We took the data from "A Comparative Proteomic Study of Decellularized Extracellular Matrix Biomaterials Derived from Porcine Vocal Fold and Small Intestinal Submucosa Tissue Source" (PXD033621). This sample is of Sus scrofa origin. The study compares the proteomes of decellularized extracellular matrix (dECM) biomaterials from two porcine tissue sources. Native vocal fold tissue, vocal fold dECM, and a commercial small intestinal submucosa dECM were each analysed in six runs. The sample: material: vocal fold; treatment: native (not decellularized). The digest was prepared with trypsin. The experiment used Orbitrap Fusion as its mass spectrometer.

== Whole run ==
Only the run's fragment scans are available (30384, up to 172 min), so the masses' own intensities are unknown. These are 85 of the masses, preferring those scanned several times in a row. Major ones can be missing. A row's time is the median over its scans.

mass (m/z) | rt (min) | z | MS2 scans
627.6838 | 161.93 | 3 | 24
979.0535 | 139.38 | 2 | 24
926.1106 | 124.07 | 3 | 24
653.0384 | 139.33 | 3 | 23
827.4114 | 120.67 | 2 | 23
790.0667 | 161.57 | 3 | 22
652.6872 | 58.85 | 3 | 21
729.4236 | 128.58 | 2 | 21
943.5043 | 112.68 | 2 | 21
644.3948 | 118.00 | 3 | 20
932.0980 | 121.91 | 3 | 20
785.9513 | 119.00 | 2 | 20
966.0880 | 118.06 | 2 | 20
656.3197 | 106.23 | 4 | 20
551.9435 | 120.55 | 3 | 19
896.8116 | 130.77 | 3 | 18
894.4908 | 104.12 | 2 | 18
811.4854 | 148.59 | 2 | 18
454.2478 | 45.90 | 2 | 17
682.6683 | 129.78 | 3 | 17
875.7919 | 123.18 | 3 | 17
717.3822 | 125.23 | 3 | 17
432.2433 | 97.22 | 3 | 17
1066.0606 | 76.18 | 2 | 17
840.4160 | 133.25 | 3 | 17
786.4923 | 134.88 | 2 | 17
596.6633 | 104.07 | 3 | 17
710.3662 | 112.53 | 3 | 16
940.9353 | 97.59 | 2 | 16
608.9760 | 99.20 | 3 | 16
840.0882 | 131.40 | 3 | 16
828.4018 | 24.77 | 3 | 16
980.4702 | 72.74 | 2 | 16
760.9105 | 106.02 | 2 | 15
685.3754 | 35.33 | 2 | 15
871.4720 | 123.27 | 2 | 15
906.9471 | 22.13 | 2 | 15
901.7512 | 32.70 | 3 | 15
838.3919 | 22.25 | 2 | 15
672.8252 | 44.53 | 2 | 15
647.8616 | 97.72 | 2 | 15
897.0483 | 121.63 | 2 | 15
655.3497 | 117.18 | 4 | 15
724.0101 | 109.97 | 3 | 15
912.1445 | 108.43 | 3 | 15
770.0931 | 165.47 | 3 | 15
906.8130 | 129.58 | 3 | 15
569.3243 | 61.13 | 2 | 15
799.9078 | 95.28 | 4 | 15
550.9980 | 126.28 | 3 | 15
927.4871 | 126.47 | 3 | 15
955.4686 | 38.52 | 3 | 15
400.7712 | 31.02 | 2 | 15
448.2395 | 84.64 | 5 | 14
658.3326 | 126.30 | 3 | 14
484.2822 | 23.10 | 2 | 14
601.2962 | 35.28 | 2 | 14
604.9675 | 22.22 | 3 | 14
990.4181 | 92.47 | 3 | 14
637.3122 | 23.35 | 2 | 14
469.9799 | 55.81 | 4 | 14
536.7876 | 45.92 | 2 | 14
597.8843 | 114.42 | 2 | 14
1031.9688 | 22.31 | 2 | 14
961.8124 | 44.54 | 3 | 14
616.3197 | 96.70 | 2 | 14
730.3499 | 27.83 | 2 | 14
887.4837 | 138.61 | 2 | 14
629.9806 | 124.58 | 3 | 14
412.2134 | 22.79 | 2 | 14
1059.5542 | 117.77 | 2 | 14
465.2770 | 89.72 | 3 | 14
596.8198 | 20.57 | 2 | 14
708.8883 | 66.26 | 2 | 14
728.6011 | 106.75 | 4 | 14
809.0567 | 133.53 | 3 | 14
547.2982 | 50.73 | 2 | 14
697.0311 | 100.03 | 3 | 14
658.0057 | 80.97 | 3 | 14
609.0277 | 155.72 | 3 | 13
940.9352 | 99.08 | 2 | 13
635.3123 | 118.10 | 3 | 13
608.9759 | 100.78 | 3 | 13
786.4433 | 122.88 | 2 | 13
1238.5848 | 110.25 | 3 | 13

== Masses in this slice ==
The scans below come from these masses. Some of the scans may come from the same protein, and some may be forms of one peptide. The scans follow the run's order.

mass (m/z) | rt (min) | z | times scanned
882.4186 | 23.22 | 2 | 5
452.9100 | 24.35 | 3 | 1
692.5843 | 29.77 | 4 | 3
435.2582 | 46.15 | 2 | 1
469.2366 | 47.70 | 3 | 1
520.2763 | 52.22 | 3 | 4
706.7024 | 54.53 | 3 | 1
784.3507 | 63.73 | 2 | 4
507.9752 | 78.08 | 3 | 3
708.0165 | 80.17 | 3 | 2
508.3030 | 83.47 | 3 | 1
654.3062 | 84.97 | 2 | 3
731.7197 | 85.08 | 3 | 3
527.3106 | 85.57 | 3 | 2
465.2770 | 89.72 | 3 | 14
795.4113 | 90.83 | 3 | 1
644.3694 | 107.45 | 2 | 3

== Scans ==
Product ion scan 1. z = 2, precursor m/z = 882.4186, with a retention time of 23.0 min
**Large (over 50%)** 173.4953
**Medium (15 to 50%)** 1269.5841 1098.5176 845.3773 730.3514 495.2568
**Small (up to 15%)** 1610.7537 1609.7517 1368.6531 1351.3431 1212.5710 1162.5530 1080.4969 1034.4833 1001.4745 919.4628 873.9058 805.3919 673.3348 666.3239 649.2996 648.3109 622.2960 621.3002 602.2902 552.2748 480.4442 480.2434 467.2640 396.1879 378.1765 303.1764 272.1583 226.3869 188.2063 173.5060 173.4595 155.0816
Assigned peaks: 730.3514 (y7); 845.3773 (y8); 272.1583 (b3); 919.4628 (b8); 1034.4833 (b9); 873.9058 (precursor-17^2)
First choice: ALSRQDTFDADTPGNR (tentative, 60%)
From: Voltage-dependent L-type calcium channel subunit beta-1 (A0A8D0XHB9), if the peptide is right

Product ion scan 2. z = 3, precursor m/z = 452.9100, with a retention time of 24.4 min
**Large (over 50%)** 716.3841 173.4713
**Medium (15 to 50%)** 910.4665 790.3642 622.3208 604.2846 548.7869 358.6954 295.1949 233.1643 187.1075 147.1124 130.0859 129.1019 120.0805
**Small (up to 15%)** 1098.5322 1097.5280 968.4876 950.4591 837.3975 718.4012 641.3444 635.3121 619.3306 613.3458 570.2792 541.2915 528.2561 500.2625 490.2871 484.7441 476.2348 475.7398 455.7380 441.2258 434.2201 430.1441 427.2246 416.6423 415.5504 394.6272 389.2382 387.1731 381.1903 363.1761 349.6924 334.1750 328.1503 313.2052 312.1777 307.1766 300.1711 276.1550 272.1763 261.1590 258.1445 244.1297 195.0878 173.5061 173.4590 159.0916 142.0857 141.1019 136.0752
Assigned peaks: 147.1124 (y1); 276.1550 (y2); 389.2382 (y3); 490.2871 (y4); 619.3306 (y5); 716.3841 (y6); 358.6954 (y6^2); 427.2246 (y7^2); 910.4665 (y8); 455.7380 (y8^2); 548.7869 (y9^2); 622.3208 (y10^2); 261.1590 (b2); 641.3444 (b5); 434.2201 (b7^2); 968.4876 (b8); 484.7441 (b8^2); 541.2915 (b9^2); 129.1019 (y1-18); 130.0859 (y1-17); 258.1445 (y2-18); 349.6924 (y6-18^2); 244.1297 (b4-17^2); 950.4591 (b8-18); 475.7398 (b8-18^2); 476.2348 (b8-17^2); 233.1643 (a2); 613.3458 (a5); 195.0878 (int GH); 328.1503 (int PET); 334.1750 (int FK[Carboxymethyl]); 381.1903 (int K[Carboxymethyl]GH); 528.2561 (int FK[Carboxymethyl]GH); 570.2792 (int PETLE); 120.0805 (Imm-F)
First choice: LFK[Carboxymethyl]GHPETLEK (fair, 75%)
From: Myoglobin (MB, P02189), if the peptide is right

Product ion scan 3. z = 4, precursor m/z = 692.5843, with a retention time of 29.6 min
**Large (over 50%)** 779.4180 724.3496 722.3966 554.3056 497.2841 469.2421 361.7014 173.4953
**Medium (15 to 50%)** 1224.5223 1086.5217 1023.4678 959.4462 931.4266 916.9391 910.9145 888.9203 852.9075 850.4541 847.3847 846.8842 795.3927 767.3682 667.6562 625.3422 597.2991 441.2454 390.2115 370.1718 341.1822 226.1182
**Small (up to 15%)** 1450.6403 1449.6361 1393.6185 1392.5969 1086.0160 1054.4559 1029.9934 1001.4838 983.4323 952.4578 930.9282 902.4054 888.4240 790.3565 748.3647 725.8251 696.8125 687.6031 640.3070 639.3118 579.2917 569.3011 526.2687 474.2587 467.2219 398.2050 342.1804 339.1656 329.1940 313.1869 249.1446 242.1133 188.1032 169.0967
Assigned peaks: no ion series assigned
First choice: none found

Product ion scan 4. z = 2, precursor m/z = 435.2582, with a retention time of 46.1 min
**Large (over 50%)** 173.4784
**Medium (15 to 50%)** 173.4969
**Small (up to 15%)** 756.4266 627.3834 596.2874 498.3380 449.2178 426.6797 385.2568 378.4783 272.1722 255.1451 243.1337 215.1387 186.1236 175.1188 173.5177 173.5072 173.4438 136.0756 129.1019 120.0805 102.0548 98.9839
Assigned peaks: 175.1188 (y1); 272.1722 (y2); 385.2568 (y3); 498.3380 (y4); 627.3834 (y5); 756.4266 (y6); 243.1337 (b2); 255.1451 (y2-17); 215.1387 (a2); 102.0548 (Imm-E)
First choice: LEEILPR (firm, 99%)
From: Serpin domain-containing protein (LOC396684, F1SCC7)

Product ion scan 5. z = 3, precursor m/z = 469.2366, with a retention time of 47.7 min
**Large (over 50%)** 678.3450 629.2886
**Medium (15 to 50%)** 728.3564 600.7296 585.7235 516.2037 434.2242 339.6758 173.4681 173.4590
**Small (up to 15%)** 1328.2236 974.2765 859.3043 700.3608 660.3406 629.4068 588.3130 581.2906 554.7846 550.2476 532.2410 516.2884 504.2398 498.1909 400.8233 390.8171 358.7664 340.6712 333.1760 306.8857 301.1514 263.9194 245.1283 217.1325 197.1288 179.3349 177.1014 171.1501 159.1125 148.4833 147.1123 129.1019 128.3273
Assigned peaks: 147.1123 (y1); 333.1760 (y3); 434.2242 (y4); 581.2906 (y5); 678.3450 (y6); 339.6758 (y6^2); 516.2037 (b4); 629.2886 (b5); 728.3564 (b6); 129.1019 (y1-18); 660.3406 (y6-18); 498.1909 (b4-18); 700.3608 (a6); 197.1288 (int VP); 217.1325 (int PF-28); 245.1283 (int PF); 532.2410 (int PFTGE)
First choice: ERDDLVPFTGEK (firm, 99%)
From: Tropomodulin 4 (TMOD4, A0A286ZL64)

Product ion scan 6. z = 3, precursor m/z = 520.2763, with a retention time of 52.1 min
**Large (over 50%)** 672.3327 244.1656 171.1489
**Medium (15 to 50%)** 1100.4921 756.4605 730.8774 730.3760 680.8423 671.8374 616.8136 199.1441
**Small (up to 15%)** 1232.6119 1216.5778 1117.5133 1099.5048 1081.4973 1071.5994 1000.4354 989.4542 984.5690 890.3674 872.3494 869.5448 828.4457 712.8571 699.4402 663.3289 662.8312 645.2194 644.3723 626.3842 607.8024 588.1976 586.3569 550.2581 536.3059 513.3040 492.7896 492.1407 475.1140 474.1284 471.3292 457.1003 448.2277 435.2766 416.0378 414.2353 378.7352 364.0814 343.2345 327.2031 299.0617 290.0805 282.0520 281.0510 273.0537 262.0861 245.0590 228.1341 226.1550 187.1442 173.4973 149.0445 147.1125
Assigned peaks: 147.1125 (y1); 244.1656 (y2); 343.2345 (y3); 471.3292 (y4); 586.3569 (y5); 699.4402 (y6); 756.4605 (y7); 378.7352 (y7^2); 869.5448 (y8); 435.2766 (y8^2); 984.5690 (y9); 492.7896 (y9^2); 1071.5994 (y10); 536.3059 (y10^2); 1232.6119 (y11); 616.8136 (y11^2); 680.8423 (y12^2); 730.3760 (y13^2); 199.1441 (b2); 327.2031 (b3); 1216.5778 (b11); 226.1550 (y2-18); 607.8024 (y11-18^2); 671.8374 (y12-18^2); 672.3327 (y12-17^2); 171.1489 (a2); 228.1341 (int VQ); 262.0861 (int QC[Carboxymethyl]-28); 290.0805 (int QC[Carboxymethyl]); 364.0814 (int C[Carboxymethyl]SD); 414.2353 (int GLDK); 492.1407 (int QC[Carboxymethyl]SD); 730.8774 (y13^2 13C)
First choice: VVQC[Carboxymethyl]SDLGLDKVPK (firm, 99%)
From: Decorin (DCN, Q9XSD9)

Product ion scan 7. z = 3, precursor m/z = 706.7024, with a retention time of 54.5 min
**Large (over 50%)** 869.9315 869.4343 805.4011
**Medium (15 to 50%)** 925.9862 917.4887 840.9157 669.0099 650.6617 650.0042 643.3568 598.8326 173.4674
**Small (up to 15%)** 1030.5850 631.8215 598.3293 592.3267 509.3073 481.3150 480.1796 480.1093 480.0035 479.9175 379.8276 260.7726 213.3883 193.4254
Assigned peaks: no ion series assigned
First choice: unassigned

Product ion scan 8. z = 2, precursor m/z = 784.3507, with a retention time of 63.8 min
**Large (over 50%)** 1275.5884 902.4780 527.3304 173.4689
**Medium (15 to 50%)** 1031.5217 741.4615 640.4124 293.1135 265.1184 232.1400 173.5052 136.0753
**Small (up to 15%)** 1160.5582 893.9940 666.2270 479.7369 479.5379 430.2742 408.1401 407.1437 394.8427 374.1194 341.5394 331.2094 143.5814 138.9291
Assigned peaks: 232.1400 (y2); 331.2094 (y3); 430.2742 (y4); 527.3304 (y5); 640.4124 (y6); 741.4615 (y7); 902.4780 (y8); 1031.5217 (y9); 1160.5582 (y10); 1275.5884 (y11); 293.1135 (b2); 408.1401 (b3); 666.2270 (b5); 265.1184 (a2); 374.1194 (int EDE); 136.0753 (Imm-Y)
First choice: YEDEEC[Carboxymethyl]TLPVVGR (firm, 99%)
From: Fibrillin-1 (FBN1, Q9TV36)

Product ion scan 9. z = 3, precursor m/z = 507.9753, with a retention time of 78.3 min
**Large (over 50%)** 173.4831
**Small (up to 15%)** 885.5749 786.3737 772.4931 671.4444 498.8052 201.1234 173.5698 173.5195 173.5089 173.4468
Assigned peaks: 671.4444 (y7); 772.4931 (y8); 885.5749 (y9)
First choice: KHGNTVLTALGGILK (tentative, 60%)
From: Myoglobin (MB, P02189), if the peptide is right

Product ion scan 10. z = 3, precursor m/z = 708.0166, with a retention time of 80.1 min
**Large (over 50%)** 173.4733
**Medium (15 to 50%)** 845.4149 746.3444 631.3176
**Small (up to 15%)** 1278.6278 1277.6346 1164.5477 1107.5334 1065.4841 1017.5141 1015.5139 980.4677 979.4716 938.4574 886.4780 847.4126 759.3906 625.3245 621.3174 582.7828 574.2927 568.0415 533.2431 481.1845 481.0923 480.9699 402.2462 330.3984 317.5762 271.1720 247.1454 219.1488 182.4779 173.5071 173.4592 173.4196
Assigned peaks: 402.2462 (y3); 574.2927 (y5); 631.3176 (y6); 746.3444 (y7); 845.4149 (y8); 1015.5139 (y10); 938.4574 (y17^2); 247.1454 (b2); 759.3906 (b6); 979.4716 (b8); 1107.5334 (b9); 1164.5477 (b10); 582.7828 (b10^2); 1277.6346 (b11); 219.1488 (a2); 980.4677 (b8 13C); 1278.6278 (b11 13C)
First choice: VFFVHEGYQGLVDGGDNIR (firm, 99%)
From: ATP-dependent 6-phosphofructokinase, muscle type (PFKM, Q2HYU2)

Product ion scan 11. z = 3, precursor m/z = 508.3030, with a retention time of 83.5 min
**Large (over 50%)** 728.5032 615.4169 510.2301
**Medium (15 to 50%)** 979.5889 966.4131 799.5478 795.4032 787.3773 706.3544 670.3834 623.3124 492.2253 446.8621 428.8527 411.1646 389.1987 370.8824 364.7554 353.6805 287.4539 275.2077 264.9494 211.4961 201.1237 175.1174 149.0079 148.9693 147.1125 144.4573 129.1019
Assigned peaks: 147.1125 (y1); 275.2077 (y2); 615.4169 (y6); 728.5032 (y7); 364.7554 (y7^2); 799.5478 (y8); 411.1646 (b4); 510.2301 (b5); 623.3124 (b6); 795.4032 (b8); 129.1019 (y1-18); 492.2253 (b5-18); 706.3544 (b7-18); 353.6805 (b7-18^2); 389.1987 (b8-18^2); 201.1237 (int TV)
First choice: HGN[Deamidated]TVLTALGGILKK (good, 90%)
From: Myoglobin (MB, P02189)

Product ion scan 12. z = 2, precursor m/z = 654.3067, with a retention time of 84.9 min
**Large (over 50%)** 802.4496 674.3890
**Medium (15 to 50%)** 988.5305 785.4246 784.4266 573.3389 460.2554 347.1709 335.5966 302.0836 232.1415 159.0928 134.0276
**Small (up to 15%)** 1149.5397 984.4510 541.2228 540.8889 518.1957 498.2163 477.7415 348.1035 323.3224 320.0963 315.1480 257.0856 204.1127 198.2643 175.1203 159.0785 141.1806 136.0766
Assigned peaks: 175.1203 (y1); 232.1415 (y2); 347.1709 (y3); 460.2554 (y4); 573.3389 (y5); 674.3890 (y6); 802.4496 (y7); 988.5305 (y8); 1149.5397 (y9); 159.0785 (b2); 320.0963 (b3); 785.4246 (y7-17); 302.0836 (b3-18); 315.1480 (int WQ); 348.1035 (int C[Carboxymethyl]W); 159.0928 (Imm-W)
First choice: GTC[Carboxymethyl]WQTIIDGR (firm, 99%)
From: Fibrillin-1 (FBN1, Q9TV36)

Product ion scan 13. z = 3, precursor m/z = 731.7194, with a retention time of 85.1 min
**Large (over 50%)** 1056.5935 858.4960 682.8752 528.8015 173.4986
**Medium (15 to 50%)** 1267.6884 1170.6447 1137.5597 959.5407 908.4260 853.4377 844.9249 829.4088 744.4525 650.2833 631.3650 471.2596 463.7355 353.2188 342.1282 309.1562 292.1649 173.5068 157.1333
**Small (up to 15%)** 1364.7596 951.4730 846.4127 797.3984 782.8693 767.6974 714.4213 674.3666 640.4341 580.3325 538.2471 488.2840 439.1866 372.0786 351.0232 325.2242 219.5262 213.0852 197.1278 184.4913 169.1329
Assigned peaks: 631.3650 (y5); 744.4525 (y6); 858.4960 (y7); 959.5407 (y8); 1056.5935 (y9); 528.8015 (y9^2); 1170.6447 (y10); 1267.6884 (y11); 682.8752 (y12^2); 853.4377 (y15^2); 292.1649 (b2); 488.2840 (b4); 829.4088 (b7); 463.7355 (b8^2); 1137.5597 (b10); 846.4127 (b15^2); 674.3666 (y12-17^2); 844.9249 (y15-17^2); 471.2596 (b4-17); 169.1329 (int PV-28); 197.1278 (int PV); 213.0852 (int PD); 309.1562 (int PPN); 325.2242 (int KPV); 342.1282 (int PDE); 538.2471 (int PVPDE); 650.2833 (int PDEPPN)
First choice: YKPVPDEPPNPTNIEEILK (firm, 99%)
From: Tropomodulin 4 (TMOD4, A0A286ZL64)

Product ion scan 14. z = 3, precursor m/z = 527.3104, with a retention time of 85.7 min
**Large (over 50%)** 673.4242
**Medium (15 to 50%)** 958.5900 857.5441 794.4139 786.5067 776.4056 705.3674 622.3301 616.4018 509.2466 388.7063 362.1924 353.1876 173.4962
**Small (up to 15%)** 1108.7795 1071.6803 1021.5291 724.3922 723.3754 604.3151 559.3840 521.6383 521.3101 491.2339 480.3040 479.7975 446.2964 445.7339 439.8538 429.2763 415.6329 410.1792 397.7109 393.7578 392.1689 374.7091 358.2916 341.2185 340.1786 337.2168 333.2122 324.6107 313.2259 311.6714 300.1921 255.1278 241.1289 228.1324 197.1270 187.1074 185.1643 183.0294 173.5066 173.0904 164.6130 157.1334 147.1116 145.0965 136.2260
Assigned peaks: 147.1116 (y1); 333.2122 (y2); 446.2964 (y3); 559.3840 (y4); 616.4018 (y5); 673.4242 (y6); 337.2168 (y6^2); 786.5067 (y7); 393.7578 (y7^2); 857.5441 (y8); 429.2763 (y8^2); 958.5900 (y9); 479.7975 (y9^2); 1071.6803 (y10); 410.1792 (b4); 509.2466 (b5); 255.1278 (b5^2); 622.3301 (b6); 311.6714 (b6^2); 723.3754 (b7); 362.1924 (b7^2); 794.4139 (b8); 397.7109 (b8^2); 300.1921 (y5-17^2); 392.1689 (b4-18); 491.2339 (b5-18); 604.3151 (b6-18); 705.3674 (b7-18); 353.1876 (b7-18^2); 776.4056 (b8-18); 388.7063 (b8-18^2); 521.3101 (precursor-18^3); 521.6383 (precursor-17^3); 145.0965 (int TA-28); 173.0904 (int TA); 228.1324 (int LGG); 341.2185 (int LGGI); 480.3040 (y9^2 13C)
First choice: HGNTVLTALGGILK[Carboxymethyl]K (fair, 65%); or HGNTVLTALGGILKK[Carboxymethyl] (speculative, 10%)
Localization is not certain.
From: Myoglobin (MB, P02189), if the peptide is right

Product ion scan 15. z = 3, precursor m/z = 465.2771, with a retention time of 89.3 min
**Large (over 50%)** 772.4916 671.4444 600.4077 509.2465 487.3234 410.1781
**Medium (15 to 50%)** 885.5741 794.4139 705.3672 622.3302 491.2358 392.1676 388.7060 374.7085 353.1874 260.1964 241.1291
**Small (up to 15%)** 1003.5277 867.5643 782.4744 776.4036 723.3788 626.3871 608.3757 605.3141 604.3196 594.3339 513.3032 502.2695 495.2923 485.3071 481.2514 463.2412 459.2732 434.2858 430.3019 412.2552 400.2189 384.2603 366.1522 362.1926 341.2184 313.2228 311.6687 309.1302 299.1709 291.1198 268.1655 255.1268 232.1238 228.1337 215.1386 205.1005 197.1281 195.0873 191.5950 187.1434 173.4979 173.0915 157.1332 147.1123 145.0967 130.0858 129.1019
Assigned peaks: 147.1123 (y1); 260.1964 (y2); 187.1434 (y3^2); 430.3019 (y4); 487.3234 (y5); 600.4077 (y6); 671.4444 (y7); 772.4916 (y8); 885.5741 (y9); 195.0873 (b2); 309.1302 (b3); 410.1781 (b4); 509.2465 (b5); 255.1268 (b5^2); 622.3302 (b6); 311.6687 (b6^2); 723.3788 (b7); 362.1926 (b7^2); 794.4139 (b8); 129.1019 (y1-18); 130.0858 (y1-17); 867.5643 (y9-18); 434.2858 (y9-18^2); 291.1198 (b3-18); 392.1676 (b4-18); 491.2358 (b5-18); 604.3196 (b6-18); 705.3672 (b7-18); 353.1874 (b7-18^2); 776.4036 (b8-18); 388.7060 (b8-18^2); 1003.5277 (b11-18); 502.2695 (b11-18^2); 481.2514 (a5); 594.3339 (a6); 459.2732 (precursor-18^3); 145.0967 (int TA-28); 173.0915 (int TA); 197.1281 (int LT-18); 215.1386 (int LT); 228.1337 (int LGG); 299.1709 (int ALGG); 341.2184 (int LGGI)
First choice: HGNTVLTALGGILK (firm, 99%)
From: Myoglobin (MB, P02189)

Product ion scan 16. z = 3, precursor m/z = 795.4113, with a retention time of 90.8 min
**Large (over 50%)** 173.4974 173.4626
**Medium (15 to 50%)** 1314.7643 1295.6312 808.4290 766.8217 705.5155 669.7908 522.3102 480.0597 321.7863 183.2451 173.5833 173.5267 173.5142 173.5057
Assigned peaks: 522.3102 (y4); 808.4290 (y7); 1295.6312 (y12)
First choice: LGLGFNSISTVDN[Deamidated]GSLANTPHLR (tentative, 55%)
From: Decorin (DCN, Q9XSD9), if the peptide is right

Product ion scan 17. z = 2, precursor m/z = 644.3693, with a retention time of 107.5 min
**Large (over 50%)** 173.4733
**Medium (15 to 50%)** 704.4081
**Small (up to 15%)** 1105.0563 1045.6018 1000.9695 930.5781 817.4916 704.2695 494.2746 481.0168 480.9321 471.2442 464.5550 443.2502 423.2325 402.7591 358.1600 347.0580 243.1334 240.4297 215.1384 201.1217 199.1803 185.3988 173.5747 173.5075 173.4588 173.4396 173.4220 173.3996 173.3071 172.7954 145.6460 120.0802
Assigned peaks: 423.2325 (y3); 494.2746 (y4); 704.4081 (y6); 817.4916 (y7); 930.5781 (y8); 1045.6018 (y9); 243.1334 (b2); 358.1600 (b3); 471.2442 (b4); 215.1384 (a2); 443.2502 (a4); 120.0802 (Imm-F)
First choice: LEDILPLAFTR (firm, 99%)
From: Heterochromatin protein 1-binding protein 3 (HP1BP3, A0A8D1JHF8)

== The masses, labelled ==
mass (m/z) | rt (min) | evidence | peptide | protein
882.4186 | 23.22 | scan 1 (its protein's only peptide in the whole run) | ALSRQDTFDADTPGNR (uncertain) | Voltage-dependent L-type calcium channel subunit beta-1 (A0A8D0XHB9), if the peptide is right (rests on one peptide)
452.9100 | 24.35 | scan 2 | LFK[Carboxymethyl]GHPETLEK (uncertain) | MB, if the peptide is right
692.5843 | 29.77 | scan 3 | unknown | -
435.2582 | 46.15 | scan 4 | LEEILPR | Serpin domain-containing protein (F1SCC7)
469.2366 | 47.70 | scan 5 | ERDDLVPFTGEK | TMOD4
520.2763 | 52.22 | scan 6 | VVQC[Carboxymethyl]SDLGLDKVPK | DCN
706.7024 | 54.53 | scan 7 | unknown | -
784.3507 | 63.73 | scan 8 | YEDEEC[Carboxymethyl]TLPVVGR | FBN1
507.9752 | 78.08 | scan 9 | KHGNTVLTALGGILK (uncertain) | MB, if the peptide is right
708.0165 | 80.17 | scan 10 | VFFVHEGYQGLVDGGDNIR | PFKM
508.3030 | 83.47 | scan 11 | HGN[Deamidated]TVLTALGGILKK | MB
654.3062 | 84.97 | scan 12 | GTC[Carboxymethyl]WQTIIDGR | FBN1
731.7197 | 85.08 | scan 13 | YKPVPDEPPNPTNIEEILK | TMOD4
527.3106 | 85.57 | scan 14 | HGNTVLTALGGILK[Carboxymethyl]K (uncertain) | MB, if the peptide is right
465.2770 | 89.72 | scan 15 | HGNTVLTALGGILK | MB
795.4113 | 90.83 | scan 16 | LGLGFNSISTVDN[Deamidated]GSLANTPHLR (uncertain) | DCN, if the peptide is right
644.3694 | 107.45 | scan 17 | LEDILPLAFTR | HP1BP3

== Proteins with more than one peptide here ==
- Scans 5 and 13: 2 peptides of Tropomodulin 4 (TMOD4, A0A286ZL64). These scans cover residues 81-92 and 170-188 of its 345 residues.
- Scans 8 and 12: 2 peptides of Fibrillin-1 (FBN1, Q9TV36). These scans cover residues 851-861 and 962-974 of its 2871 residues.
- Scans 11 and 15: 2 peptides of Myoglobin (MB, P02189). These scans cover residues 65-79 of its 154 residues. Scans 2, 9 and 14 may belong here too.